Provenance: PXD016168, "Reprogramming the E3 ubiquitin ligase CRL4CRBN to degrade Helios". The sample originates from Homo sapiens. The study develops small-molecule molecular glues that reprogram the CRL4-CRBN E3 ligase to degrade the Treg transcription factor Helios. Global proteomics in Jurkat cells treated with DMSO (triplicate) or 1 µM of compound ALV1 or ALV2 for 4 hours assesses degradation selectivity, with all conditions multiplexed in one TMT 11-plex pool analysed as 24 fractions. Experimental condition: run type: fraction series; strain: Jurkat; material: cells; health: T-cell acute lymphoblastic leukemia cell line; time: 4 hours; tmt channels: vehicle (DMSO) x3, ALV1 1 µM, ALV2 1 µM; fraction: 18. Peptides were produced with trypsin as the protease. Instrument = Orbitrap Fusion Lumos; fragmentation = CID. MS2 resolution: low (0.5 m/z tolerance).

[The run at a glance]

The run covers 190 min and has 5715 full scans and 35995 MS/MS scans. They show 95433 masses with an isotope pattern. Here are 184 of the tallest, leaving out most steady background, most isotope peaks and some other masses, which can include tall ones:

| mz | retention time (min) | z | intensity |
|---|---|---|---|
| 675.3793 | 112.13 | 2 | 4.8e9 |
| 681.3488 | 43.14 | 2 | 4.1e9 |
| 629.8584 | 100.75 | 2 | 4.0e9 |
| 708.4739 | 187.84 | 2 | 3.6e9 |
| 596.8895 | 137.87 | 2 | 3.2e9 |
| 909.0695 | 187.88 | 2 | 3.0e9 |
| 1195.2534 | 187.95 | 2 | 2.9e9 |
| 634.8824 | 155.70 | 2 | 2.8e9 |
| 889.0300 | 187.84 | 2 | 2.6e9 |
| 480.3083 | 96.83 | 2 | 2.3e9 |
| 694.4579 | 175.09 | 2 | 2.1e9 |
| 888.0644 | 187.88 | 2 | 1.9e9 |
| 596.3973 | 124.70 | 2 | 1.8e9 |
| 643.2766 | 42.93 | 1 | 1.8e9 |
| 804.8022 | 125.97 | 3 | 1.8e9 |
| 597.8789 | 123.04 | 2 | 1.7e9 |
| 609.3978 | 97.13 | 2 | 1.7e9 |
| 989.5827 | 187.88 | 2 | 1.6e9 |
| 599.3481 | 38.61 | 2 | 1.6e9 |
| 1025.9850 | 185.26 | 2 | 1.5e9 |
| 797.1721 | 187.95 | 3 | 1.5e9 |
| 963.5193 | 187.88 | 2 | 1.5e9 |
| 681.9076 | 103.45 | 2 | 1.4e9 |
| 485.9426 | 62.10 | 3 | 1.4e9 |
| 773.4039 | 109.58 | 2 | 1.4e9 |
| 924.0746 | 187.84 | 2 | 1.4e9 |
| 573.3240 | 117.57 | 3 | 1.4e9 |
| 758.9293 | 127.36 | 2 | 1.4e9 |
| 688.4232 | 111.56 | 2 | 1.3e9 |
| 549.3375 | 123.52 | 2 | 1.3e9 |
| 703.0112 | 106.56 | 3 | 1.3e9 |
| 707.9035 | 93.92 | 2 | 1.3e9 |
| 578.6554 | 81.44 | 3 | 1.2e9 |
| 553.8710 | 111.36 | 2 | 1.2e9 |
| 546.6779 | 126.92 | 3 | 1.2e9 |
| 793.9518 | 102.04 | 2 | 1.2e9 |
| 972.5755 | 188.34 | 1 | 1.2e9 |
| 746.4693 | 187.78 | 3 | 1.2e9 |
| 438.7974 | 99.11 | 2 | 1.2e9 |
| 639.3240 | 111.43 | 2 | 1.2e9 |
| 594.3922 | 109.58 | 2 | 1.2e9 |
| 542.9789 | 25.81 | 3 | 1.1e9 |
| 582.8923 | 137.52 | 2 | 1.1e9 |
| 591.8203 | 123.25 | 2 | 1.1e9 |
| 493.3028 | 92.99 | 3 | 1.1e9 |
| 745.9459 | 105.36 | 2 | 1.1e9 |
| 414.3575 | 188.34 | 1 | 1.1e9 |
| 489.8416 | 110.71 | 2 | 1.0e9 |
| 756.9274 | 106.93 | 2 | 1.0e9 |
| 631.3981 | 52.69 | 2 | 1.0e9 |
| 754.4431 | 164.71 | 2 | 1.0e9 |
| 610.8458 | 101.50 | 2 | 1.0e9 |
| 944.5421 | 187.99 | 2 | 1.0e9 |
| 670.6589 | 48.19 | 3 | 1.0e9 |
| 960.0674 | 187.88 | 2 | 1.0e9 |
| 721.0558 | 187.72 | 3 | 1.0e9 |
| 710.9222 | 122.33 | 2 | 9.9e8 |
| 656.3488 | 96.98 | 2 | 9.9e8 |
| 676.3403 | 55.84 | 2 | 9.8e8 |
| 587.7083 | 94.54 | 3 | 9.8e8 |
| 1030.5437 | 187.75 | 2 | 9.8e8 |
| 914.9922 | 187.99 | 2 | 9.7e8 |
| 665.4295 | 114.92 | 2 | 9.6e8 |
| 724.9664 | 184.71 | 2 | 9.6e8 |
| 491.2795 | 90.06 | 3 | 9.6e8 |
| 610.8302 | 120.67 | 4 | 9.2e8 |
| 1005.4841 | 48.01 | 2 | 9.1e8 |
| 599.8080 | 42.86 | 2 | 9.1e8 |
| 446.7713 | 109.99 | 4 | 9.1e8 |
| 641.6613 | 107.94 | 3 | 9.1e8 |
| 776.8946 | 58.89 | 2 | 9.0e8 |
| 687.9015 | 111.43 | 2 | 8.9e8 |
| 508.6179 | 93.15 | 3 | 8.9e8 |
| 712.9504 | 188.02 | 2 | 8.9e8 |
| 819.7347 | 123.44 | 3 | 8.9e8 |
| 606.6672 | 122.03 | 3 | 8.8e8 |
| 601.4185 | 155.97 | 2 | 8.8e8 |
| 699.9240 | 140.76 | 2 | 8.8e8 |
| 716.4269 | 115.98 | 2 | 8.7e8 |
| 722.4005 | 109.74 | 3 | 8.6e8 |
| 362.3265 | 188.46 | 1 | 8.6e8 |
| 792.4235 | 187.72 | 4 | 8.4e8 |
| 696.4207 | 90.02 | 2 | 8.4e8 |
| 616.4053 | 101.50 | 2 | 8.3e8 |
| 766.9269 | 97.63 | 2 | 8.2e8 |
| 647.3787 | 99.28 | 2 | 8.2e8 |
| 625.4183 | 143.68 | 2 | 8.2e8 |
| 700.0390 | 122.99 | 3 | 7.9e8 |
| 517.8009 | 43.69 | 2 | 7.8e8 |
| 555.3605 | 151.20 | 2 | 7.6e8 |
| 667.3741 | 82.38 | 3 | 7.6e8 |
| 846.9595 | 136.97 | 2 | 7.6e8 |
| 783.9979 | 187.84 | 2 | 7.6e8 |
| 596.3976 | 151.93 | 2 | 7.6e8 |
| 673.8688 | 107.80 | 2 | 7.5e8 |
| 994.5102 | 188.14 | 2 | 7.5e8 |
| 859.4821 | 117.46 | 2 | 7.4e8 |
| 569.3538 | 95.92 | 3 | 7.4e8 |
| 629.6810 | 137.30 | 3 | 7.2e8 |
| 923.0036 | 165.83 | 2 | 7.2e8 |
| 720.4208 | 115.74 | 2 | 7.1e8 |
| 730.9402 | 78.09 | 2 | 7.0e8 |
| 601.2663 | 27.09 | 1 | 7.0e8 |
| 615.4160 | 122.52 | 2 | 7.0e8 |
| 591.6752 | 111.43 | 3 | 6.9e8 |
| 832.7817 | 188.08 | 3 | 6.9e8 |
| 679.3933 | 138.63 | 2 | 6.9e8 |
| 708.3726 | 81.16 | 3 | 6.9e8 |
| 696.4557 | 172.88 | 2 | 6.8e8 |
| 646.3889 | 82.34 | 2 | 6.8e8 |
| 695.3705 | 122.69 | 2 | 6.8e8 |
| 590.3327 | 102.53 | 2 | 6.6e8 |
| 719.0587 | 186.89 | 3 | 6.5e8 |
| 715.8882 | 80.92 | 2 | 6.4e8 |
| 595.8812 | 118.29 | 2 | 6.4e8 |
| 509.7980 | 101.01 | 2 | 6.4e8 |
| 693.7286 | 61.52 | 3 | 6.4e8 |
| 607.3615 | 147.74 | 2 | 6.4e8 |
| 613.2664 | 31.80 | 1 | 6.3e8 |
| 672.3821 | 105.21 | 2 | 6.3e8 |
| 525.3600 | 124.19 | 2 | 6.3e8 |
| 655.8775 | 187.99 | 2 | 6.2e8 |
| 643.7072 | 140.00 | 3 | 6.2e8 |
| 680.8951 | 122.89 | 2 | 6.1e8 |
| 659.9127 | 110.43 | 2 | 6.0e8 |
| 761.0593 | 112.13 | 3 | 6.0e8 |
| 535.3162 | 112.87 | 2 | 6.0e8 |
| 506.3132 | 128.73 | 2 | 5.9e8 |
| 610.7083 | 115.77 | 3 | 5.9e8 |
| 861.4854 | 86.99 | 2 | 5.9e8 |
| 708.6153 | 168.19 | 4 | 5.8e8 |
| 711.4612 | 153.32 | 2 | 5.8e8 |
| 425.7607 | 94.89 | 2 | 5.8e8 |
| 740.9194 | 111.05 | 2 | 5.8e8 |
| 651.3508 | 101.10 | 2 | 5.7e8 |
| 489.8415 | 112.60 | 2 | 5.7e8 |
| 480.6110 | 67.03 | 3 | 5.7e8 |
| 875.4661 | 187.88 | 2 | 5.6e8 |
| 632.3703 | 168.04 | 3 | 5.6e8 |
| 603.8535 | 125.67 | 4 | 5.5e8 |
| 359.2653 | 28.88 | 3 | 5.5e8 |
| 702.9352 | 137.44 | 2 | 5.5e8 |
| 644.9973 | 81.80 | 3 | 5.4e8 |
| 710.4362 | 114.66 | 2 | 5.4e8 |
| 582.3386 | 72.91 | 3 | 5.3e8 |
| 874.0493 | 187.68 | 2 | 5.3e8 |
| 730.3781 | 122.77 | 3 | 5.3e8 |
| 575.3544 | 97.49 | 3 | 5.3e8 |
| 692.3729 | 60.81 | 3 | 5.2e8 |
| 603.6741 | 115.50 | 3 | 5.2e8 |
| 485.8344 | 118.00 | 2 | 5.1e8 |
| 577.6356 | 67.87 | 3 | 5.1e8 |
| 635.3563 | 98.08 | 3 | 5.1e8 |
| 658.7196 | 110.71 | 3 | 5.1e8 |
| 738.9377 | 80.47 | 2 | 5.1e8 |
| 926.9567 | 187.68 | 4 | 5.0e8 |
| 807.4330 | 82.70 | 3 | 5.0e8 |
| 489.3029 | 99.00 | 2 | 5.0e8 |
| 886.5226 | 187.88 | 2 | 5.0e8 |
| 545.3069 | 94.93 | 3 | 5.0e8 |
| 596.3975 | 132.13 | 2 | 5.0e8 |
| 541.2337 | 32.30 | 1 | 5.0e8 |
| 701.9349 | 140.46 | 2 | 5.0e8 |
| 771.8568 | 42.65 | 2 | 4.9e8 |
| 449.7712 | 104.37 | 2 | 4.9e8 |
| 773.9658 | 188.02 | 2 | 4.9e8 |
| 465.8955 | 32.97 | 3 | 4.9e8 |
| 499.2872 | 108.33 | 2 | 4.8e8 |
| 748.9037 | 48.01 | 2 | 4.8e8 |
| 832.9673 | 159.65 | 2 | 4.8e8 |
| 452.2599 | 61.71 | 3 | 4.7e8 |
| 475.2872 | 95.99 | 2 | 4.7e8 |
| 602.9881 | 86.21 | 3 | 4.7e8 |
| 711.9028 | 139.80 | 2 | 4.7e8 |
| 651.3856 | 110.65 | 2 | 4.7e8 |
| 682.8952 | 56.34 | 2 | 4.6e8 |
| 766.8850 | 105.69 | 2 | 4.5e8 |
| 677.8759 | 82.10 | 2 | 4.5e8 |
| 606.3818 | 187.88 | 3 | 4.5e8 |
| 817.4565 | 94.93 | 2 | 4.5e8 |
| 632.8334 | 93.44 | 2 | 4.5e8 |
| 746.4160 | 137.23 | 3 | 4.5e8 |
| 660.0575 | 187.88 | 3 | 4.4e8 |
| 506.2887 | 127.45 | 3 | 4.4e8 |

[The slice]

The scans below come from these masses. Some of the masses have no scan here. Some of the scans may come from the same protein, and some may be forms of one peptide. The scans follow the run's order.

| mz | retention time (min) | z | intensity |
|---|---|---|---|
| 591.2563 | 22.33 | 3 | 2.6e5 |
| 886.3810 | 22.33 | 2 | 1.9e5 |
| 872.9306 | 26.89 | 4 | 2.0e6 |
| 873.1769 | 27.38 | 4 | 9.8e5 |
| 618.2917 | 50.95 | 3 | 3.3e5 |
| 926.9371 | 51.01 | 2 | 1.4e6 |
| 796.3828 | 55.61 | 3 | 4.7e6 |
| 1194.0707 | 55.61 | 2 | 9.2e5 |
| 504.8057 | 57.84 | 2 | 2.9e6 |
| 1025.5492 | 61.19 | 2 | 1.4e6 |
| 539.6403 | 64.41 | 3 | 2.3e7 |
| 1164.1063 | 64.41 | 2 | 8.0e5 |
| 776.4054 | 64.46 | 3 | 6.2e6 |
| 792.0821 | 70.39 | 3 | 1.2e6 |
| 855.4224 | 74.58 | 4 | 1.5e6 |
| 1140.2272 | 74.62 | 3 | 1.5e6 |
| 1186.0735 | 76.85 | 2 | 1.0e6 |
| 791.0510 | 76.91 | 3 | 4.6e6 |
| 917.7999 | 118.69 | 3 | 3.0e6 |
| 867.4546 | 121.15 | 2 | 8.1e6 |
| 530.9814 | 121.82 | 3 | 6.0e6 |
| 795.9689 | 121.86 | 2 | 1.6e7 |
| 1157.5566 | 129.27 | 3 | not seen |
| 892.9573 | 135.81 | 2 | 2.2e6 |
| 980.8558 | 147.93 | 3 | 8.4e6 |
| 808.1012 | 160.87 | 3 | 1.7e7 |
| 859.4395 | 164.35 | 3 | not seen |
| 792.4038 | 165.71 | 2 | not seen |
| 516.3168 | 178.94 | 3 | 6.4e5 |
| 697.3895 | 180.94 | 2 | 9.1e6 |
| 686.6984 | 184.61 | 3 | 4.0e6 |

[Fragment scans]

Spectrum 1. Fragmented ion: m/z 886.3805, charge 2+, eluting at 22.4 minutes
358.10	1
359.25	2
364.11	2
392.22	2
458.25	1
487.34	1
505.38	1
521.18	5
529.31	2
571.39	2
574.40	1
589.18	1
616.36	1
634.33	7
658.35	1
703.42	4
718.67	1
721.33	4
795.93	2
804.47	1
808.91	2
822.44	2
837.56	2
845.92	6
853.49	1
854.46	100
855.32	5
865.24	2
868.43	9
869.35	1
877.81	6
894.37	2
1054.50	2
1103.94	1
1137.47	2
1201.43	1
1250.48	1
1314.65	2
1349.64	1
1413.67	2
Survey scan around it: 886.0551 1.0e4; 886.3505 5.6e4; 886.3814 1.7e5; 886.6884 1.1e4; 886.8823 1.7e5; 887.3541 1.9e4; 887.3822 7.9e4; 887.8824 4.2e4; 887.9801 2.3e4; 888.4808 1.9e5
Proposed sequence: (+229.16)-EVLM(+15.99)C(+57.02)GNNNC(+57.02)C(+57.02)R
Match confidence: fairly high
Next best: none
Protein: DNA (cytosine-5)-methyltransferase 3A (DNMT3A, Q9Y6K1)
Fragment assignments:
ion	m/z
b3	571.39
y11	1413.67

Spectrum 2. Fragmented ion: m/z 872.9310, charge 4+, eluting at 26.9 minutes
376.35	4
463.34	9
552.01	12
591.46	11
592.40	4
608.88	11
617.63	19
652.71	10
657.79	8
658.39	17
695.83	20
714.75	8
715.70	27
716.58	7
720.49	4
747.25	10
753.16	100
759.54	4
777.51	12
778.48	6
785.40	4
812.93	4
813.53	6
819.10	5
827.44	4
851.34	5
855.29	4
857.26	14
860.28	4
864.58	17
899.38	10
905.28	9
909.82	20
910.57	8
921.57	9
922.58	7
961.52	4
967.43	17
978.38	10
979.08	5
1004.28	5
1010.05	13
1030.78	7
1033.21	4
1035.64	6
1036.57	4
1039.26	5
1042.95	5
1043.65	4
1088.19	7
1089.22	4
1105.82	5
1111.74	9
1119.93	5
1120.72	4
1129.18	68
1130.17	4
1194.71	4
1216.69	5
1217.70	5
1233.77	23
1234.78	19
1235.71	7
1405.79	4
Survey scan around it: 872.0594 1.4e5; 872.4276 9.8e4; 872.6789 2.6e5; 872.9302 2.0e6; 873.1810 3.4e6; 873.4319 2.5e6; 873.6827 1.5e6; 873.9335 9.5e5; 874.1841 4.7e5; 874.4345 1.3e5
Proposed sequence: (+229.16)-NNSLSK(+229.16)PDDSTEAHEGDPTNGSGEQSK(+229.16)
Match confidence: high
Next best: none
Protein: SAM domain-containing protein SAMSN-1 (SAMSN1, Q9NSI8)
Fragment assignments:
ion	m/z
b17³⁺	753.16
b9²⁺	715.70
y10	1233.77
b13²⁺ or y22-H2O³⁺	909.82
y10²⁺	617.63
y10+i	1234.78
y6	864.58
b4 or y17³⁺	658.39
b6²⁺	552.01
y5	777.51
y3	591.46
y2	463.34
y7	921.57
y19²⁺	1088.19
y18²⁺	1030.78
y7+i	922.58
y8	1035.64
y5+i	778.48
y10-NH3	1216.69
y4	720.49
y14-H2O²⁺	827.44
y1	376.35
y8+i	1036.57
y12	1405.79
y3+i	592.40

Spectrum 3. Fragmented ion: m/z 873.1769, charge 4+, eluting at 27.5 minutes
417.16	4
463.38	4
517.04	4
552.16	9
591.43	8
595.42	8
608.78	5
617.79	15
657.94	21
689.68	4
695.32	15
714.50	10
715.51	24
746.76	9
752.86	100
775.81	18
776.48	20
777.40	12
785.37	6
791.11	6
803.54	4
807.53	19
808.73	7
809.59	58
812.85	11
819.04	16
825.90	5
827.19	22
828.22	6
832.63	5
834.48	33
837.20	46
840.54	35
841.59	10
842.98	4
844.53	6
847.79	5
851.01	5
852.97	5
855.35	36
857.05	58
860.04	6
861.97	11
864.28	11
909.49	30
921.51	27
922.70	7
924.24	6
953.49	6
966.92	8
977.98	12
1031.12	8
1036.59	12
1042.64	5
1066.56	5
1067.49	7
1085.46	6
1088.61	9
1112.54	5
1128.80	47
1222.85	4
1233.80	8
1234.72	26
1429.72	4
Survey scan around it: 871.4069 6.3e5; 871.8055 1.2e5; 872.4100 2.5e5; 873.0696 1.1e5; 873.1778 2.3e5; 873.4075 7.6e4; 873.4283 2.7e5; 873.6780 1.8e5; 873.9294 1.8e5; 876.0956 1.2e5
Relative to scan 2, the neutral mass is about 0.98 Da heavier. Recurring here: that scan's b17³⁺, y2, y3, y6, y7, y10²⁺, y18²⁺ and y19²⁺.
Proposed sequence: (+229.16)-NNSLSK(+229.16)PDDSTEAHEGDPTN(+0.98)GSGEQSK(+229.16)
Match confidence: fairly high
Next best: none
Protein: SAM domain-containing protein SAMSN-1 (SAMSN1, Q9NSI8)
Fragment assignments:
ion	m/z
b17³⁺	752.86
b11²⁺	809.59
b20³⁺	857.05
b17²⁺	1128.80
y14²⁺	837.20
b13²⁺	909.49
y7	921.51
y10	1234.72
b9²⁺	715.51
b8²⁺	657.94
b19³⁺	819.04
y10²⁺	617.79
b14²⁺	977.98
y8	1036.59
y6	864.28
b16³⁺	714.50
b6²⁺	552.16
y19²⁺	1088.61
y18²⁺	1031.12
y3	591.43
y7+i	922.70
b15²⁺	1042.64
b9	1429.72
y2	463.38

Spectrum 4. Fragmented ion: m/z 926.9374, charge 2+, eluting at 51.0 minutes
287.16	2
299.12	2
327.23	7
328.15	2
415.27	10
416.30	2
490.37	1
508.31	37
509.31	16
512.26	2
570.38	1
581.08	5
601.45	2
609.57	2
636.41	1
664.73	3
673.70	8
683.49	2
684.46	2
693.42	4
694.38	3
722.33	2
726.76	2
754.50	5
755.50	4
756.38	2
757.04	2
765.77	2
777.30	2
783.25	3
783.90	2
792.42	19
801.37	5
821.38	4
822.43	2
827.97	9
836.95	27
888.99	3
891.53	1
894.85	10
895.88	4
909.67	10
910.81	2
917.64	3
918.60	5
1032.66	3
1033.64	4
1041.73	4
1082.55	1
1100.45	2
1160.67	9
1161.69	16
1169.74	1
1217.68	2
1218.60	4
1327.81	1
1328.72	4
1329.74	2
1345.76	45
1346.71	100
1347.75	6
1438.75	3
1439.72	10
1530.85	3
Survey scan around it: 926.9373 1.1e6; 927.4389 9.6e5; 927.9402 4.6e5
Proposed sequence: (+229.16)-GQPGNAYDGAGQPSAAY
Match confidence: high
Next best: none
Protein: RNA-binding protein 14 (RBM14, Q96PK6)
Fragment assignments:
ion	m/z
b12	1345.76
y5	508.31
y5+i	509.31
b2	415.27
b10	1160.67
b6	754.50
y9	821.38
y7	693.42
b12-NH3	1328.72
b7	917.64
y15	1438.75
b8	1032.66
b5	683.49
b2+i	416.30
b11	1217.68
y9+i	822.43
b12-NH3+i	1329.74
y6	636.41

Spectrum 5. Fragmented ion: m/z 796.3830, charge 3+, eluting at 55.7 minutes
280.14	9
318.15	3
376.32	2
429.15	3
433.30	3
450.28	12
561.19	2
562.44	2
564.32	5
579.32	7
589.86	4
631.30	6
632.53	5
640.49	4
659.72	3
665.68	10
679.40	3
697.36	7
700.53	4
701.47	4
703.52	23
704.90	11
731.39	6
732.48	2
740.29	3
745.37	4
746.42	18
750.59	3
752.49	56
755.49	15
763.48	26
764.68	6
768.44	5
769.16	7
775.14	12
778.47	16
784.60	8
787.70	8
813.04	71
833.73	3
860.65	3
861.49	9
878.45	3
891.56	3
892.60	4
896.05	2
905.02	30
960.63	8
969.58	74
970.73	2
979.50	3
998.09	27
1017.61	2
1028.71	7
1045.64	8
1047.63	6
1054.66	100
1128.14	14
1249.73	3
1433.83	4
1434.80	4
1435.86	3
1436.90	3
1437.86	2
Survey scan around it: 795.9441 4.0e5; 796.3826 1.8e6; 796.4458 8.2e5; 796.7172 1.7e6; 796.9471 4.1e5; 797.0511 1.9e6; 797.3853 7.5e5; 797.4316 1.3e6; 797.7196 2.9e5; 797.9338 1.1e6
Proposed sequence: (+229.16)-EK(+229.16)PSYDTETDPSEGLM(+15.99)N
Match confidence: high
Next best: none
Protein: Calcyclin-binding protein (CACYBP, Q9HB71)
Fragment assignments:
ion	m/z
b15²⁺	1054.66
b13²⁺	969.58
b10²⁺	813.04
b12²⁺	905.02
b14²⁺	998.09
y7	763.48
b9-H2O²⁺ or y7-NH3	746.42
b9²⁺	755.49
b16²⁺	1128.14
y4	450.28
b8²⁺	704.90
y2	280.14
b11²⁺	861.49
b13-H2O²⁺	960.63
y5	579.32
y7+i	764.68
b6²⁺	589.86
y7-H2O	745.37
b7²⁺	640.49
y8	878.45
y4-NH3	433.30
y9	979.50
b12-H2O²⁺	896.05

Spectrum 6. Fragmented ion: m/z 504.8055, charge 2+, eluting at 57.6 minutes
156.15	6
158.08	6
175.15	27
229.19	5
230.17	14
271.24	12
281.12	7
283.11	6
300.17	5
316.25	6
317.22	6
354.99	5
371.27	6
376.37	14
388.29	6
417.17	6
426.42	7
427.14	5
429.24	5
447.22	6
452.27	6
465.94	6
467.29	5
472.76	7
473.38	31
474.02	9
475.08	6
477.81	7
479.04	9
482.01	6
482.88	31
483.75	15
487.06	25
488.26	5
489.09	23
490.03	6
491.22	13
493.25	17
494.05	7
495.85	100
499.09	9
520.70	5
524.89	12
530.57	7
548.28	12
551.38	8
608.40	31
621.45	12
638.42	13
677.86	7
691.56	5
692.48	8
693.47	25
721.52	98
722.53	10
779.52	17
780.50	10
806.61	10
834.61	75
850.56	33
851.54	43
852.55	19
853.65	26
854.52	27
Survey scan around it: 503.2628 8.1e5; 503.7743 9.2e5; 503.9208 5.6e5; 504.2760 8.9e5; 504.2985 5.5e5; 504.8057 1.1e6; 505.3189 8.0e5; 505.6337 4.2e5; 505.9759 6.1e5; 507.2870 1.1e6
Proposed sequence: (+229.16)-GTYGLLR
Match confidence: high
Next best: none
Protein: DNA (cytosine-5)-methyltransferase 3A (DNMT3A, Q9Y6K1)
Fragment assignments:
ion	m/z
p-H2O²⁺	495.85
b5	721.52
b6	834.61
b4	608.40
y1	175.15
a5	693.47
y5	621.45
y2-NH3	271.24
a6	806.61
y6	722.53
b3	551.38
b2	388.29
y1-NH3	158.08

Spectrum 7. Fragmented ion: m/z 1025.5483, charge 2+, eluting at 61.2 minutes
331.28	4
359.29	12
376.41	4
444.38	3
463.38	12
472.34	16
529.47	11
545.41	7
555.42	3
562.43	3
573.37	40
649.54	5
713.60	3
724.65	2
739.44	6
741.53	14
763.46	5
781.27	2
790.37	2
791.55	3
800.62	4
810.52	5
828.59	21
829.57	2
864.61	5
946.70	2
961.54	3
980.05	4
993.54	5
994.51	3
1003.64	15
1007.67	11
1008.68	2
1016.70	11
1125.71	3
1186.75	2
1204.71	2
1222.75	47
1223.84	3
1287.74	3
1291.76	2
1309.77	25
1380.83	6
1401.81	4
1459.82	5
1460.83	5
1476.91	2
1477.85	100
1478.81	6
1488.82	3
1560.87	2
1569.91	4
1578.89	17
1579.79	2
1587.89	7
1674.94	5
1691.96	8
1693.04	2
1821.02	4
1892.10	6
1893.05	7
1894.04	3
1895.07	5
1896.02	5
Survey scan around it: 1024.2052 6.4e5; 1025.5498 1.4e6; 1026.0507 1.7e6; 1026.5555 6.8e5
Proposed sequence: (+229.16)-ELTPASPTC(+57.02)TNSVSK(+229.16)
Match confidence: high
Next best: none
Protein: DNA excision repair protein ERCC-5 (ERCC5, P28715)
Fragment assignments:
ion	m/z
y12	1477.85
y9	1222.75
b3	573.37
y10	1309.77
b6	828.59
y13	1578.89
b2	472.34
b5	741.53
b1	359.29
y2	463.38
p-H2O²⁺	1016.70
y7-NH3	1007.67
y14	1691.96
b13	1587.89
y12+i	1478.81
y12²⁺	739.44
y11	1380.83
y12-H2O	1459.82
y5	763.46
y6	864.61
b6-H2O	810.52
y4	649.54
a1	331.28
y1	376.41
a6	800.62
b13-H2O	1569.91
b11	1401.81
y3	562.43
b12	1488.82
a2	444.38
y9+i	1223.84
b3-H2O	555.42
a5	713.60
y8	1125.71
b10	1287.74
y14+i	1693.04
y13-H2O	1560.87
b9	1186.75
y9-H2O	1204.71
b6+i	829.57
y13+i	1579.79
y10-H2O	1291.76
b8-H2O	1008.68

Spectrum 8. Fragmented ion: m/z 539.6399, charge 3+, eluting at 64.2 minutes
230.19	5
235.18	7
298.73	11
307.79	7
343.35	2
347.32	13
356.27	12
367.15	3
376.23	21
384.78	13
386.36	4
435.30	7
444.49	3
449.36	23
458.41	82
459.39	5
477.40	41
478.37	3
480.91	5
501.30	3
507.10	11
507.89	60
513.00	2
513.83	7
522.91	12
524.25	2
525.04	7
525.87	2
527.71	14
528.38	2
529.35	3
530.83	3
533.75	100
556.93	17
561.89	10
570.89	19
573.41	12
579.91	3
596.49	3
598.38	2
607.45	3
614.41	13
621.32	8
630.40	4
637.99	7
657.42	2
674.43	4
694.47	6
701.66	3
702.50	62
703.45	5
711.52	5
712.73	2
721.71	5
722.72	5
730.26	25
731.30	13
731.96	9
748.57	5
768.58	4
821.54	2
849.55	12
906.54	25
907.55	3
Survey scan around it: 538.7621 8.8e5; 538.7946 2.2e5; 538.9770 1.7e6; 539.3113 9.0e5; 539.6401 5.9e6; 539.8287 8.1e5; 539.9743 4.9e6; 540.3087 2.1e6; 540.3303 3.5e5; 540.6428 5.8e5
Proposed sequence: (+229.16)-LTEEFGPHTK(+229.16)
Match confidence: high
Next best: none
Protein: Nck-associated protein 1-like (NCKAP1L, P55160)
Fragment assignments:
ion	m/z
p-H2O³⁺	533.75
y6²⁺	458.41
b4	702.50
y2	477.40
b6	906.54
y6-H2O²⁺	449.36
y1 or y5-NH3²⁺	376.23
b8²⁺	570.89
y5²⁺	384.78
y3	614.41
y4²⁺	356.27
y7²⁺	522.91
b3	573.41
b5	849.55
b8-H2O²⁺	561.89
b9²⁺	621.32
y3²⁺	307.79
y9²⁺	637.99
y4-NH3	694.47
y4	711.52
b4+i	703.45
y5	768.58
b6+i	907.55
y3-H2O	596.49
b2	444.49
y2+i	478.37
b1	343.35

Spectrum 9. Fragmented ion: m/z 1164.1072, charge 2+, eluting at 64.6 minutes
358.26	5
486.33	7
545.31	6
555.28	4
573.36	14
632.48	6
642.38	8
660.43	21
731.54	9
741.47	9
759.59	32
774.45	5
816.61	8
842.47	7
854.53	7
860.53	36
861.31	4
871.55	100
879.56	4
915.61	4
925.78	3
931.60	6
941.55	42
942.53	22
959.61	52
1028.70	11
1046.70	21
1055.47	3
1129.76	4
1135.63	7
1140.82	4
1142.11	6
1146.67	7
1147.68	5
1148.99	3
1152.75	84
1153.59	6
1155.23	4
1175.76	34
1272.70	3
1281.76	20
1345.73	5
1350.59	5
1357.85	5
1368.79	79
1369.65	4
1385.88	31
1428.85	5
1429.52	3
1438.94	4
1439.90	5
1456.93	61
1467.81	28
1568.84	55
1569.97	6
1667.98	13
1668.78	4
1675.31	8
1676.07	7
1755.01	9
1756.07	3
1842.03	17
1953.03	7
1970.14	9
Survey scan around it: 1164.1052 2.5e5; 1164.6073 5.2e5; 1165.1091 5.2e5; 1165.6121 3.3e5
Proposed sequence: (+229.16)-QQSSVTVSEPLAPNQEEVR
Match confidence: high
Next best: none
Protein: AT-rich interactive domain-containing protein 4B (ARID4B, Q4LE39)
Fragment assignments:
ion	m/z
y7	871.55
y10	1152.75
y12	1368.79
b12	1456.93
y14	1568.84
b7	959.61
b7-H2O	941.55
b6	860.53
b9	1175.76
b5	759.59
b11	1385.88
y13	1467.81
b8	1046.70
y5 or b4	660.43
y11	1281.76
y17	1842.03
b3	573.36
y15 or b14	1667.98
b8-H2O	1028.70
y18	1970.14
y16	1755.01
a5	731.54
b5-H2O	741.47
b2	486.33
y7-NH3	854.53
y10-NH3	1135.63
y18-NH3	1953.03
b6-H2O	842.47
a7	931.60
a4	632.48
y10+i	1153.59
y14+i	1569.97
a3	545.31
b1	358.26
a12	1428.85
a11	1357.85
y6	774.45
b12-NH3	1439.90
p-H2O²⁺	1155.23
b12-H2O	1438.94
b3-H2O	555.28
y12+i	1369.65
y16+i	1756.07
b10	1272.70

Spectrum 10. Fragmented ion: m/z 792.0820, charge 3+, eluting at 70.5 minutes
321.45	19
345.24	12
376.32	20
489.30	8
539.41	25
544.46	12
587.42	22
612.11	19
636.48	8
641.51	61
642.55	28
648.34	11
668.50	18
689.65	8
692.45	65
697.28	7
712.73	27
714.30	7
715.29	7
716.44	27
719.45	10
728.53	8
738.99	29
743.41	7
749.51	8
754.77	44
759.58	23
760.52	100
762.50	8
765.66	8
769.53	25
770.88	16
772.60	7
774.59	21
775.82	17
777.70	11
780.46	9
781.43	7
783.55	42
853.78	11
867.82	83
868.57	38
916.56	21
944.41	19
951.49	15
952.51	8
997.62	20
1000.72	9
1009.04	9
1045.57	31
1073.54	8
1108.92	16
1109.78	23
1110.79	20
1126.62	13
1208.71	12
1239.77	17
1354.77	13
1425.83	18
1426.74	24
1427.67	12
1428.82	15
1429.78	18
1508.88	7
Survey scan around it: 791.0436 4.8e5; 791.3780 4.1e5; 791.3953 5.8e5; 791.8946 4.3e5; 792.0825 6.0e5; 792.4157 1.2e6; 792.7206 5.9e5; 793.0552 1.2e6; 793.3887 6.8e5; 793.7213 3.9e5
Proposed sequence: (+229.16)-EENSFDRDTIAPEPPAK(+229.16)
Match confidence: high
Next best: none
Protein: Protein CBFA2T2 (CBFA2T2, O43439)
Fragment assignments:
ion	m/z
b13²⁺ or y6	867.82
y4	641.51
b11²⁺	754.77
y4+i	642.55
y11²⁺	712.73
y1	376.32
b8²⁺	612.11
y15²⁺	944.41
y4²⁺	321.45
b6	951.49
y3	544.46
b6+i	952.51

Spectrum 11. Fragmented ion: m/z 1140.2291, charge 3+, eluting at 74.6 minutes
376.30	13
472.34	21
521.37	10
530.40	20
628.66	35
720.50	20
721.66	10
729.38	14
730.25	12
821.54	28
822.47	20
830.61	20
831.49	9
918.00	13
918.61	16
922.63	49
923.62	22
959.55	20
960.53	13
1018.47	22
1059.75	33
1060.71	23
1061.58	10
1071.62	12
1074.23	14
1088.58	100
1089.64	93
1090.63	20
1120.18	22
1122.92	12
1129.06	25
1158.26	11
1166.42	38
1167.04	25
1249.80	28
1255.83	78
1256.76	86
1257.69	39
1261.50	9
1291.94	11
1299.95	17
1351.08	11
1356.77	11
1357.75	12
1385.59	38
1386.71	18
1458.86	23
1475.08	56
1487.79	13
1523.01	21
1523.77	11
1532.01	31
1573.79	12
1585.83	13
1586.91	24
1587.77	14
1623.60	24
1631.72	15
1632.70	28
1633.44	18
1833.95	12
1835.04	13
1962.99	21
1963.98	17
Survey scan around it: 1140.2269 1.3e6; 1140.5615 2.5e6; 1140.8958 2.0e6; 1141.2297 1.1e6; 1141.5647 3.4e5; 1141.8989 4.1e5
Proposed sequence: (+229.16)-QNPFNEEPAETVSSSDTTPVHTTSQEK(+229.16)
Match confidence: high
Next best: none
Protein: Pleckstrin homology domain-containing family M member 2 (PLEKHM2, Q8IWE5)
Fragment assignments:
ion	m/z
b7	1088.58
b9	1256.76
y9	1255.83
y6	922.63
b9+i	1257.69
y20²⁺	1166.42
b10 or b24-NH3²⁺	1385.59
y9²⁺	628.66
y7	1059.75
y5	821.54
y7+i	1060.71
a11	1458.86
y6+i	923.62
b2	472.34
b6	959.55
b5 or y13²⁺	830.61
y7²⁺	530.40
y4	720.50
b22²⁺	1299.95
b12	1585.83
b6+i	960.53
y1	376.30
y15+i	1835.04
y15	1833.95
b7-NH3	1071.62
a10	1357.75
y10	1356.77
y4+i	721.66

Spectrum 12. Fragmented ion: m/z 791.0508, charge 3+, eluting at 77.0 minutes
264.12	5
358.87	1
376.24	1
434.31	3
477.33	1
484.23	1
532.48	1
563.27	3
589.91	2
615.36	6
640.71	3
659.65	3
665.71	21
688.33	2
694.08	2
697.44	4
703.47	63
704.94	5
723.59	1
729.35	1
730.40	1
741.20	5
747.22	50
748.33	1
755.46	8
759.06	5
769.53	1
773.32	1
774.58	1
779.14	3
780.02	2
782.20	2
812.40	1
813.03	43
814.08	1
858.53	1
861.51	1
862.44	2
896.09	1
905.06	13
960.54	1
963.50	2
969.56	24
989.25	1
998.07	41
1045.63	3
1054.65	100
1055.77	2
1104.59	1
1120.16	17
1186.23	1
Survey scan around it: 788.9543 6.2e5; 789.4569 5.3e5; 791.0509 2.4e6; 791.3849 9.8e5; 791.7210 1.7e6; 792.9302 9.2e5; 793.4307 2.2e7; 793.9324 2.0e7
Compared with scan 5, this peptide measures about 16.00 Da lighter. Shared peaks include that scan's b7²⁺, b8²⁺, b9²⁺, b10²⁺, b12²⁺, b13²⁺, b14²⁺ and b15²⁺. Moved by the same mass, divided by the ion's charge: scan 5's b16²⁺ to 1120.16, y2 to 264.12, y4 to 434.31, y5 to 563.27, y7 to 747.22.
Proposed sequence: (+229.16)-EK(+229.16)PSYDTETDPSEGLMN
Match confidence: high
Next best: none
Protein: Calcyclin-binding protein (CACYBP, Q9HB71)
Fragment assignments:
ion	m/z
b15²⁺	1054.65
y7	747.22
b10²⁺	813.03
b14²⁺	998.07
b13²⁺	969.56
b16²⁺	1120.16
b12²⁺	905.06
b9²⁺	755.46
b8²⁺	704.94
y2	264.12
y4	434.31
b7²⁺	640.71
y5	563.27
y8	862.44
y7+i	748.33

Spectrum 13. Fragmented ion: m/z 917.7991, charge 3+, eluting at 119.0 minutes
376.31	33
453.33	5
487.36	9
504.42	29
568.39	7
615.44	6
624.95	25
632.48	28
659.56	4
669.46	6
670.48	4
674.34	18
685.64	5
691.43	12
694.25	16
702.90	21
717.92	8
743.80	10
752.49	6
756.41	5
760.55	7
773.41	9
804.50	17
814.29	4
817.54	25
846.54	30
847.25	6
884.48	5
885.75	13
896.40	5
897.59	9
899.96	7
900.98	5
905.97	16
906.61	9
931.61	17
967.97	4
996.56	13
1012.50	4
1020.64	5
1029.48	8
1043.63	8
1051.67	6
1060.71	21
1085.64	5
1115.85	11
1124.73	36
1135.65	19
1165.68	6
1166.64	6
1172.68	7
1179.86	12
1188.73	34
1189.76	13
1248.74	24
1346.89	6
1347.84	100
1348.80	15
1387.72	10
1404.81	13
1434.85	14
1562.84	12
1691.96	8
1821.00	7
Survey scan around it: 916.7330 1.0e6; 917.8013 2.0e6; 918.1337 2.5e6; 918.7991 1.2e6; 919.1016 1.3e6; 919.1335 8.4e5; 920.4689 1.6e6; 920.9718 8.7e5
Proposed sequence: (+229.16)-QEGFLTDDLVSQEENGQQQK(+229.16)
Match confidence: high
Next best: none
Protein: DNA polymerase lambda (POLL, Q9UGP5)
Fragment assignments:
ion	m/z
b10	1347.84
b18²⁺	1124.73
b19²⁺	1188.73
y1	376.31
b13²⁺	846.54
y2	504.42
y3	632.48
y5	817.54
b9²⁺	624.95
b9	1248.74
y10²⁺	702.90
y7	1060.71
b8	1135.65
b10²⁺ or b4-NH3	674.34
b5	804.50
y6	931.61
b10+i	1348.80
b11	1434.85
y10	1404.81
b16²⁺	996.56
b12	1562.84
b19-H2O²⁺	1179.86
b4	691.43
b18-H2O²⁺	1115.85
y10-NH3	1387.72
b2	487.36
b13	1691.96
b11²⁺	717.92
y7-NH3	1043.63
y8-NH3	1172.68
b8²⁺	568.39
y4	760.55
b14	1821.00
y11²⁺	752.49
b17-H2O²⁺	1051.67
y3-NH3	615.44
b7	1020.64
b6²⁺	453.33
y9²⁺	659.56
b15²⁺	967.97

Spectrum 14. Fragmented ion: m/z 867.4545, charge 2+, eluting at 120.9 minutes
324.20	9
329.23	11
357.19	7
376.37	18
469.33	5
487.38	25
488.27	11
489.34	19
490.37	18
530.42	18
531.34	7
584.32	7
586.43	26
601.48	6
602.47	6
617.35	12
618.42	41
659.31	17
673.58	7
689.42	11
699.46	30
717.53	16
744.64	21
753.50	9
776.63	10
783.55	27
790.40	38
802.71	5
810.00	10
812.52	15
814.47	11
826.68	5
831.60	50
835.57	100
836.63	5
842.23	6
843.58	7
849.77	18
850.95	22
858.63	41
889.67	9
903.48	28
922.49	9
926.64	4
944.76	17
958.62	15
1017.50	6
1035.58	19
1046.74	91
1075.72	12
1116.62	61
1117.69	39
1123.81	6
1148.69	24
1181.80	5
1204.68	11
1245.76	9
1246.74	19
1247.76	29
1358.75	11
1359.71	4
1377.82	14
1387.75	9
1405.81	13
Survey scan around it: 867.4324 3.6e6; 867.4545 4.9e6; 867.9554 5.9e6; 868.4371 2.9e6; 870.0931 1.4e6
Proposed sequence: (+42.01)-MEPSVIM(+15.99)GNDIIK(+229.16)
Match confidence: high
Next best: none
Protein: Isoform 2 of UAP56-interacting factor (FYTTD1, Q96QD9-2)
Fragment assignments:
ion	m/z
y5	831.60
p-H2O²⁺	858.63
b6	699.46
y9	1247.76
b8	903.48
b5	586.43
b4	487.38
y8	1148.69
y2	489.34
y7	1035.58
y1	376.37
y4	717.53
b12	1358.75
b4+i	488.27
b11	1245.76
b9	1017.50
b4-H2O	469.33
b12+i	1359.71

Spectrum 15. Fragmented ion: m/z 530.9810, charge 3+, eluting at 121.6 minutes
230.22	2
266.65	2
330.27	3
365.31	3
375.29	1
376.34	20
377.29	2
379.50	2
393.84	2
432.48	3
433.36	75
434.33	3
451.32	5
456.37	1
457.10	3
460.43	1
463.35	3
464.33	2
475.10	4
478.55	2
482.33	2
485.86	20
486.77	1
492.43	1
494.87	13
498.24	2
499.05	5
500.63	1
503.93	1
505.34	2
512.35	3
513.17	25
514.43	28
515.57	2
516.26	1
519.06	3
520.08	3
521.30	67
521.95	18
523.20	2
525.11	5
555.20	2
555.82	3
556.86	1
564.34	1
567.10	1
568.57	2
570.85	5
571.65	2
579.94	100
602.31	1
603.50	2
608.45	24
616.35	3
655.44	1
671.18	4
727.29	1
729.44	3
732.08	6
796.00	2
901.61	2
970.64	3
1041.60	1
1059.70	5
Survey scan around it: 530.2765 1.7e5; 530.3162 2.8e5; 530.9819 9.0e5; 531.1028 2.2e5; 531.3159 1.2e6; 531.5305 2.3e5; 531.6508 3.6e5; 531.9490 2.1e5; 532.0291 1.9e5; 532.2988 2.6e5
Proposed sequence: (+229.16)-IIC(+57.02)LGDSAVGK(+229.16)
Match confidence: high
Next best: none
Protein: Rab-like protein 2A (RABL2A, Q9UBK7) (or a close relative)
Fragment assignments:
ion	m/z
b9²⁺	579.94
y2	433.36
b8-H2O²⁺	521.30
y3-H2O	514.43
b10²⁺	608.45
b7-H2O²⁺	485.86
y1	376.34
b7²⁺	494.87
b9-H2O²⁺	570.85
b6²⁺	451.32
b8	1059.70
y2+i	434.33
b7-H2O	970.64
b4	729.44
b3	616.35
y3-H2O+i	515.57
b5²⁺	393.84
y1+i	377.29

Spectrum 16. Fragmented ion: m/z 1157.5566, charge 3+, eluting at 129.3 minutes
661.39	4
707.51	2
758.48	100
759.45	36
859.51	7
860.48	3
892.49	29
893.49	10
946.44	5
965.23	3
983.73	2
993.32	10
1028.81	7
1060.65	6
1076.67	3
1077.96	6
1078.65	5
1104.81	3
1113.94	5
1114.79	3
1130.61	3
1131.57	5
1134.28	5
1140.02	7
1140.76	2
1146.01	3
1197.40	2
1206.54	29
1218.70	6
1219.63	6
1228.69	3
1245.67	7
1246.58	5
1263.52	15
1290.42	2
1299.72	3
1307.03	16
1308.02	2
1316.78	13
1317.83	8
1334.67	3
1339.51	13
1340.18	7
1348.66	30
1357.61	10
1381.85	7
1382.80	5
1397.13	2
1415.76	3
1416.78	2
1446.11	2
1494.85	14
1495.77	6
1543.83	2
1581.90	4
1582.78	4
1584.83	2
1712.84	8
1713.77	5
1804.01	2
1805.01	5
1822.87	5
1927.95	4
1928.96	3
Proposed sequence: (+229.16)-AYDGAGQPSAAYLSMSQGAVANANSTPPPYER
Match confidence: high
Next best: none
Protein: RNA-binding protein 14 (RBM14, Q96PK6)
Fragment assignments:
ion	m/z
y6	758.48
y6+i	759.45
b7	892.49
b23²⁺	1206.54
b25²⁺	1307.03
b24²⁺	1263.52
b13	1494.85
y12	1316.78
b26²⁺	1357.61
b7+i	893.49
b18²⁺	993.32
b15	1712.84
y12+i	1317.83
y7	859.51
y11	1245.67
b12	1381.85
y9	1060.65
b11	1218.70
b13+i	1495.77
y10	1131.57
b15+i	1713.77
y11+i	1246.58
b14	1581.90
y5	661.39
b17	1927.95
b14+i	1582.78
y13	1415.76
b17+i	1928.96
b9	1076.67
y11-NH3	1228.69
b10-NH3	1130.61
y7+i	860.48
y12-NH3	1299.72
y13+i	1416.78
b5	707.51
y15	1543.83
y25²⁺	1290.42

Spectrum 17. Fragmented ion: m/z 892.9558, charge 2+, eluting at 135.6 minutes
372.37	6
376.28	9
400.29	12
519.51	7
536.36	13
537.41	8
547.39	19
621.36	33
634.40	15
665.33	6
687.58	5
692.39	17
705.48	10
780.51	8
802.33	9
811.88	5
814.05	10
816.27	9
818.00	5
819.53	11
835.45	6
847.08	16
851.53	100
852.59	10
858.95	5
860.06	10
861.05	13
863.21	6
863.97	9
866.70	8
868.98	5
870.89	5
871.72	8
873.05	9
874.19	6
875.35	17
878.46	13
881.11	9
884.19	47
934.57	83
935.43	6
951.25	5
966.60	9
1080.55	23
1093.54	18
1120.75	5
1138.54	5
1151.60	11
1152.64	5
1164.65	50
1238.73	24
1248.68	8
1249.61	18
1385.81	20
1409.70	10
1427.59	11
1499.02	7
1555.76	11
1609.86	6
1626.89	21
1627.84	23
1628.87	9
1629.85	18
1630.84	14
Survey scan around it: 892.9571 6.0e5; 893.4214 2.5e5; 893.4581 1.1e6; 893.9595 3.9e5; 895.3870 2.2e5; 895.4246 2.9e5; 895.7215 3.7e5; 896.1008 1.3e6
Proposed sequence: (+229.16)-GLFSANDWQ(+0.98)C(+57.02)K(+229.16)
Match confidence: high
Next best: none
Protein: Zinc finger Ran-binding domain-containing protein 2 (ZRANB2, O95218)
Fragment assignments:
ion	m/z
y4	851.53
b7	934.57
p-H2O²⁺	884.19
y8	1238.73
y6	1080.55
y9	1385.81
b3	547.39
b9	1249.61
b4	634.40
y2	536.36
b2	400.29
y7	1151.60
b6	819.53
y4+i	852.59
b5	705.48
b10	1409.70
y1	376.28
y5	966.60
y3	665.33
a2	372.37
b7+i	935.43
y7+i	1152.64
b8	1120.75
b5-H2O	687.58

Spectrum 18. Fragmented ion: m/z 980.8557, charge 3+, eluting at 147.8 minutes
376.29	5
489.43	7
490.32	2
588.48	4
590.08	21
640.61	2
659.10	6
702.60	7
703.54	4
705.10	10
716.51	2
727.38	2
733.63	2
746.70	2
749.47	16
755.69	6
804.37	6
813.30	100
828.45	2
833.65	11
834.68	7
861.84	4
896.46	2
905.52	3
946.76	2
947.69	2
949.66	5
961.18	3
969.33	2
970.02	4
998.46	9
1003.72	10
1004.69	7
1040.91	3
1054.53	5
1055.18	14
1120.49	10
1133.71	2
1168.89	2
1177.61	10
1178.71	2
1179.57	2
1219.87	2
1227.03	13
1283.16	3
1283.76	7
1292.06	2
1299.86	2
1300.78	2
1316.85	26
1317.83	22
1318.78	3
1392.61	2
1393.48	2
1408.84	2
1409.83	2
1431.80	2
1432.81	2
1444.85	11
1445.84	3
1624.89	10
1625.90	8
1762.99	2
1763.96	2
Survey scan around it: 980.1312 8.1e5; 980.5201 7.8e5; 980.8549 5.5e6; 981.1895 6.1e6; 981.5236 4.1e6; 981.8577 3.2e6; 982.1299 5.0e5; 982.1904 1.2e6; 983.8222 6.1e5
Relative to scan 12, the neutral mass is about 569.41 Da heavier. Shared peaks include scan 12's b7²⁺, b8²⁺, b9²⁺, b10²⁺, b14²⁺, b15²⁺ and b16²⁺. Moved by the same mass: scan 12's y2 to 833.65 (y5 here), y4 to 1003.72 (y7 here), y7 to 1316.85 (y10 here), y8 to 1431.80 (y11 here).
Proposed sequence: (+229.16)-EK(+229.16)PSYDTETDPSEGLMNVLK(+229.16)
Match confidence: high
Next best: none
Protein: Calcyclin-binding protein (CACYBP, Q9HB71)
Fragment assignments:
ion	m/z
b10²⁺	813.30
y10	1316.85
y10+i	1317.83
b6²⁺	590.08
b18²⁺	1227.03
y5	833.65
b10	1624.89
b16²⁺	1120.49
b8²⁺	705.10
y7	1003.72
b14²⁺	998.46
b10+i	1625.90
y5+i	834.68
y2	489.43
y7+i	1004.69
y4	702.60
y10²⁺	659.10
b9²⁺	755.69
b15²⁺	1054.53
y1	376.29
y4+i	703.54
y3	588.48
y14+i	1763.96
y19²⁺	1292.06
y14	1762.99
b7²⁺	640.61
y11+i	1432.81
b8+i	1409.83
y11	1431.80
y2+i	490.32
b8	1408.84

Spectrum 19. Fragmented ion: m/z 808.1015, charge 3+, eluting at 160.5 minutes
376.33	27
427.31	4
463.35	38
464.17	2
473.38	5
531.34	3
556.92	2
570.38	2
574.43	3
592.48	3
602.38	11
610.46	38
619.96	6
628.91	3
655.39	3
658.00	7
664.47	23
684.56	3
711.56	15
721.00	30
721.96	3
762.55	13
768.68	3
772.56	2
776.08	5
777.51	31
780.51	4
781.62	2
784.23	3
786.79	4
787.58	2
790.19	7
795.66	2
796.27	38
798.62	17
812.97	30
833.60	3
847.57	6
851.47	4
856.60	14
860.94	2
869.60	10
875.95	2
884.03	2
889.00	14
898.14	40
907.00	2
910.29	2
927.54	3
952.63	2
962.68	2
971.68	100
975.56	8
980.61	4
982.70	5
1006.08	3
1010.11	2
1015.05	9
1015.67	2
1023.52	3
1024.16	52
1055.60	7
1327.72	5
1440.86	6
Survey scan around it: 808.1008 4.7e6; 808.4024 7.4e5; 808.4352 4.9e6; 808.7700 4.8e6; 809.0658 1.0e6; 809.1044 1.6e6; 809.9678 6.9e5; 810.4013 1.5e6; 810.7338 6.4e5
Proposed sequence: (+229.16)-GEDAPLDQGSGAILASTFSK(+229.16)
Match confidence: high
Next best: none
Protein: tRNA (guanine-N(7)-)-methyltransferase non-catalytic subunit WDR4 (WDR4, P57081)
Fragment assignments:
ion	m/z
b18-H2O²⁺	971.68
b19²⁺	1024.16
b17-H2O²⁺	898.14
y2	463.35
y3	610.46
b14²⁺	777.51
b13²⁺	721.00
b15²⁺	812.97
y1	376.33
b12²⁺	664.47
y5	798.62
y4	711.56
b16²⁺	856.60
b4	602.38
y6	869.60
b19-H2O²⁺	1015.05
b8	1055.60
b13	1440.86
b16-H2O²⁺	847.57
b11-H2O²⁺	619.96
b12	1327.72
y7	982.70
b18²⁺	980.61
y5-H2O	780.51
y6-H2O	851.47
y3-H2O	592.48
b12-H2O²⁺	655.39
y12²⁺	684.56
a4	574.43
b11²⁺	628.91
b7	927.54
b3	531.34
y2+i	464.17
y5-H2O+i	781.62

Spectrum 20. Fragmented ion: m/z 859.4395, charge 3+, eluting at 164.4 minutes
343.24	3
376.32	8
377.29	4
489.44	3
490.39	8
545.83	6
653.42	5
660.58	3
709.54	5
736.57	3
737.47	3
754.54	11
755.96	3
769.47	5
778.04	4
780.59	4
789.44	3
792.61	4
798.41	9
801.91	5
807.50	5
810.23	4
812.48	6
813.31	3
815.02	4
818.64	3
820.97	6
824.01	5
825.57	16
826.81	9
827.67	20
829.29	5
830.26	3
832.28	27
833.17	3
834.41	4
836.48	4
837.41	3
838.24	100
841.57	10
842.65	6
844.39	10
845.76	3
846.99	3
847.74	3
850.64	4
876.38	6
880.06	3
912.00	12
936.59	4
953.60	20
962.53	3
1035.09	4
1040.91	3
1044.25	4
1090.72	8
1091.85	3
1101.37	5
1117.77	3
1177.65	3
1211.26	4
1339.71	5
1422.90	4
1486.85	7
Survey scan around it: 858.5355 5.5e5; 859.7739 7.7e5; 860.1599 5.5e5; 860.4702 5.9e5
Proposed sequence: (+229.16)-LM(+15.99)PLSSFC(+57.02)SAFHQATYNK(+229.16)
Match confidence: high
Next best: none
Protein: DNA (cytosine-5)-methyltransferase 3A (DNMT3A, Q9Y6K1)
Fragment assignments:
ion	m/z
y6	953.60
y5	825.57
b14²⁺	912.00
y4	754.54
y1	376.32
y7	1090.72
b11	1486.85
b12²⁺	812.48
y7²⁺	545.83
y3	653.42
y5-H2O	807.50
b10	1339.71
y6-NH3	936.59
y4-H2O	736.57
b15²⁺	962.53
b1	343.24
y17²⁺	1117.77
y7+i	1091.85

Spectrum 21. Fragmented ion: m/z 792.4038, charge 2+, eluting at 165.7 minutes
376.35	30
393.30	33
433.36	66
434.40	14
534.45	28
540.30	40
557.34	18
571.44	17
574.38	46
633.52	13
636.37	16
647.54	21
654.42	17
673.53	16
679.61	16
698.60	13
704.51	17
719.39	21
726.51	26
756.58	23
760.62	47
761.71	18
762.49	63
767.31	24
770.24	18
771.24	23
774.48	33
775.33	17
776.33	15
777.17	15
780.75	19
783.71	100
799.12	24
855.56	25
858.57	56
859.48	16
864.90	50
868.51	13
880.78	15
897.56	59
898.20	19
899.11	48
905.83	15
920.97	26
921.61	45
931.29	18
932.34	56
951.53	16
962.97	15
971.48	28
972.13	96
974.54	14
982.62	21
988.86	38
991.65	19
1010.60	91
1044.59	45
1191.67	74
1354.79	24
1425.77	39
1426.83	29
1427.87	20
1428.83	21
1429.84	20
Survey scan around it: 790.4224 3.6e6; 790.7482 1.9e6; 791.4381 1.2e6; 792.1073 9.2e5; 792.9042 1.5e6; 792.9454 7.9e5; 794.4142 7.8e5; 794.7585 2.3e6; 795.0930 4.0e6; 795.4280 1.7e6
Proposed sequence: (+229.16)-YFWGNLPGMNR
Match confidence: high
Next best: none
Protein: DNA (cytosine-5)-methyltransferase 3A (DNMT3A, Q9Y6K1) (or a close relative)
Fragment assignments:
ion	m/z
p-H2O²⁺	783.71
b6	1010.60
y10	1191.67
b5	897.56
y8	858.57
y5	574.38
y9	1044.59
b2	540.30
b1	393.30
b3	726.51
a6	982.62
y5-NH3	557.34
y8+i	859.48
a3	698.60

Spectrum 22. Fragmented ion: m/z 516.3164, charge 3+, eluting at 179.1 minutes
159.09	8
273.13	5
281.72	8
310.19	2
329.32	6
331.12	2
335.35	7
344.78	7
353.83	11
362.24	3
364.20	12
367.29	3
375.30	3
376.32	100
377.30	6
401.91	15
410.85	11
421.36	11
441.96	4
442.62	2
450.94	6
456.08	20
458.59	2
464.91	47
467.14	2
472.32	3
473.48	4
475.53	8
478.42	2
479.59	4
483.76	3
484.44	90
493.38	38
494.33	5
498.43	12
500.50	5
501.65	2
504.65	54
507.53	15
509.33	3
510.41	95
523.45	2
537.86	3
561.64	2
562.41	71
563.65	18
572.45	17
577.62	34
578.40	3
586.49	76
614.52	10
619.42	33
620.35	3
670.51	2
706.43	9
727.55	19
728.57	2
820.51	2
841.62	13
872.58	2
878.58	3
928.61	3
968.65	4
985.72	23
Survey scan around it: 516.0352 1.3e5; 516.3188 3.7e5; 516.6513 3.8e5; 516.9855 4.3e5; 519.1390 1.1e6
Proposed sequence: (+229.16)-LLSALNSGWK(+229.16)
Match confidence: high
Next best: none
Protein: Pleckstrin homology domain-containing family M member 2 (PLEKHM2, Q8IWE5)
Fragment assignments:
ion	m/z
y1	376.32
p-H2O³⁺	510.41
b8-H2O²⁺	484.44
b9²⁺	586.49
y2	562.41
b7²⁺	464.91
b8²⁺	493.38
b9-H2O²⁺	577.62
y3	619.42
b8	985.72
b7-H2O²⁺	456.08
b5	727.55
y5-H2O²⁺	401.91
b6	841.62
b5²⁺	364.20
y5²⁺	410.85
b6²⁺	421.36
y4²⁺	353.83
b4	614.52
y4	706.43
y2²⁺	281.72
imm W	159.09
y1+i	377.30
b8-NH3	968.65
b7	928.61
y3+i	620.35
b5+i	728.57
y5	820.51

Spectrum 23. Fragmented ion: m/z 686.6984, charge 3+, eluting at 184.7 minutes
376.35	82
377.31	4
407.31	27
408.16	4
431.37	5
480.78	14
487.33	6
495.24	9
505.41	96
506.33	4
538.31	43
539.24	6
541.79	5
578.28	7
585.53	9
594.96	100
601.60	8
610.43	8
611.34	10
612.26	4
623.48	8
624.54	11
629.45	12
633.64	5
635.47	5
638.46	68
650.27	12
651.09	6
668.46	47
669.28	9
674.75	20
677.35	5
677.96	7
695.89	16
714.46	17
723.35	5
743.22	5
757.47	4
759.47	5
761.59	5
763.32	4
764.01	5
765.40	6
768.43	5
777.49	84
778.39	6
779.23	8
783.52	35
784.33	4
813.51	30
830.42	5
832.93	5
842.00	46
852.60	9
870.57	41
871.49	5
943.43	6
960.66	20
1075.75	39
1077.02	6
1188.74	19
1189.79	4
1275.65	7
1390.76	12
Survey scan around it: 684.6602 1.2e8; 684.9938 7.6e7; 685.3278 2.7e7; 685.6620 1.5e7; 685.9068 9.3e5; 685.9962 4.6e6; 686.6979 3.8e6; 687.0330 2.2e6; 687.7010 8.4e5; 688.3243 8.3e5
Proposed sequence: (+229.16)-NIQEVFDLSDYEK(+229.16)
Match confidence: high
Next best: none
Protein: Pleckstrin homology domain-containing family O member 1 (PLEKHO1, Q53GL0)
Fragment assignments:
ion	m/z
b8²⁺	594.96
y2	505.41
b11²⁺	777.49
y1	376.35
b9²⁺	638.46
y3	668.46
b12²⁺	842.00
b7²⁺	538.31
y5	870.57
b7	1075.75
y4	783.52
b5	813.51
b5²⁺	407.31
b6	960.66
b8	1188.74
b4	714.46
b10²⁺	695.89
b6²⁺	480.78
b9-H2O²⁺	629.45
b10	1390.76
b3	585.53
y5-H2O	852.60
y3+i	669.28
y8²⁺	623.48
b9	1275.65
y2-H2O	487.33
y4-H2O	765.40
b11-H2O²⁺	768.43
y5+i	871.49
y1+i	377.31
y2+i	506.33
y4+i	784.33
b8+i	1189.79

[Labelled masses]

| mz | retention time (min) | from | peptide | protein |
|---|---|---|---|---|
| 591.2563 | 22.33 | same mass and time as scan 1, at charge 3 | (+229.16)-EVLM(+15.99)C(+57.02)GNNNC(+57.02)C(+57.02)R | DNMT3A |
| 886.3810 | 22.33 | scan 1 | (+229.16)-EVLM(+15.99)C(+57.02)GNNNC(+57.02)C(+57.02)R | DNMT3A |
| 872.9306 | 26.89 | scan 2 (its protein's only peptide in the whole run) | (+229.16)-NNSLSK(+229.16)PDDSTEAHEGDPTNGSGEQSK(+229.16) | SAMSN1 (rests on one peptide) |
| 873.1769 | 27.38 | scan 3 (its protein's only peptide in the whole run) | (+229.16)-NNSLSK(+229.16)PDDSTEAHEGDPTN(+0.98)GSGEQSK(+229.16) | SAMSN1 (rests on one peptide) |
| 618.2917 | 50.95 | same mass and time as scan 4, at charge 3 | (+229.16)-GQPGNAYDGAGQPSAAY | RBM14 |
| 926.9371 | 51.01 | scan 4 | (+229.16)-GQPGNAYDGAGQPSAAY | RBM14 |
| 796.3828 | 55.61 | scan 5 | (+229.16)-EK(+229.16)PSYDTETDPSEGLM(+15.99)N | CACYBP |
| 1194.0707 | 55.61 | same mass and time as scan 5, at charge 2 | (+229.16)-EK(+229.16)PSYDTETDPSEGLM(+15.99)N | CACYBP |
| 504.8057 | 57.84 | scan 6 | (+229.16)-GTYGLLR | DNMT3A |
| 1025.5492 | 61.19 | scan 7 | (+229.16)-ELTPASPTC(+57.02)TNSVSK(+229.16) | ERCC5 |
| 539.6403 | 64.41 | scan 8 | (+229.16)-LTEEFGPHTK(+229.16) | NCKAP1L |
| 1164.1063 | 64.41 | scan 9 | (+229.16)-QQSSVTVSEPLAPNQEEVR | ARID4B |
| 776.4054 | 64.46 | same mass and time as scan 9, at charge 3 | (+229.16)-QQSSVTVSEPLAPNQEEVR | ARID4B |
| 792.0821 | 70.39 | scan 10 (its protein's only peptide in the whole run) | (+229.16)-EENSFDRDTIAPEPPAK(+229.16) | CBFA2T2 (rests on one peptide) |
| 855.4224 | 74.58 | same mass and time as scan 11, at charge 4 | (+229.16)-QNPFNEEPAETVSSSDTTPVHTTSQEK(+229.16) | PLEKHM2 |
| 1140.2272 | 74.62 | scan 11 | (+229.16)-QNPFNEEPAETVSSSDTTPVHTTSQEK(+229.16) | PLEKHM2 |
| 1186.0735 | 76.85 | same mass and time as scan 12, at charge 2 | (+229.16)-EK(+229.16)PSYDTETDPSEGLMN | CACYBP |
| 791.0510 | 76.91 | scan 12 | (+229.16)-EK(+229.16)PSYDTETDPSEGLMN | CACYBP |
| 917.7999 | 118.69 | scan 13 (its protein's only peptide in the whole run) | (+229.16)-QEGFLTDDLVSQEENGQQQK(+229.16) | POLL (rests on one peptide) |
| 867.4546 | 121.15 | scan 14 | (+42.01)-MEPSVIM(+15.99)GNDIIK(+229.16) | FYTTD1 |
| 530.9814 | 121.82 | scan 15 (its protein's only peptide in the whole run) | (+229.16)-IIC(+57.02)LGDSAVGK(+229.16) | RABL2A (or a close relative) (rests on one peptide) |
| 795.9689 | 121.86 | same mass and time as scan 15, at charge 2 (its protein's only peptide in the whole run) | (+229.16)-IIC(+57.02)LGDSAVGK(+229.16) | RABL2A (or a close relative) (rests on one peptide) |
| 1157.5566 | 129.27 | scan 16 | (+229.16)-AYDGAGQPSAAYLSMSQGAVANANSTPPPYER | RBM14 |
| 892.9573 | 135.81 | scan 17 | (+229.16)-GLFSANDWQ(+0.98)C(+57.02)K(+229.16) | ZRANB2 |
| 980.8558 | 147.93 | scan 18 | (+229.16)-EK(+229.16)PSYDTETDPSEGLMNVLK(+229.16) | CACYBP |
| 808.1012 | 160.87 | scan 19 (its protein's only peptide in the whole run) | (+229.16)-GEDAPLDQGSGAILASTFSK(+229.16) | WDR4 (rests on one peptide) |
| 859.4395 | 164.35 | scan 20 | (+229.16)-LM(+15.99)PLSSFC(+57.02)SAFHQATYNK(+229.16) | DNMT3A |
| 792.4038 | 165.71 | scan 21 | (+229.16)-YFWGNLPGMNR | DNMT3A (or a close relative) |
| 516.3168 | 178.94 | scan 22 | (+229.16)-LLSALNSGWK(+229.16) | PLEKHM2 |
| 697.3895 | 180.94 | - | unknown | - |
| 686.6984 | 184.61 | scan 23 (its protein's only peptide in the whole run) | (+229.16)-NIQEVFDLSDYEK(+229.16) | PLEKHO1 (rests on one peptide) |

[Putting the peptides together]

- Scans 1, 6, 20 and 21: 4 peptides of DNA (cytosine-5)-methyltransferase 3A (DNMT3A, Q9Y6K1). These scans cover residues 344-361, 545-556, 590-596 and 793-803 of its 912 residues. 1 of the peptides could also come from a close relative.
- Scans 4 and 16: 2 peptides of RNA-binding protein 14 (RBM14, Q96PK6). These scans cover residues 542-578 of its 669 residues.
- Scans 5, 12 and 18: 2 peptides of Calcyclin-binding protein (CACYBP, Q9HB71). These scans cover residues 177-196 of its 228 residues.
- Scans 11 and 22: 2 peptides of Pleckstrin homology domain-containing family M member 2 (PLEKHM2, Q8IWE5). These scans cover residues 269-295 and 961-970 of its 1019 residues.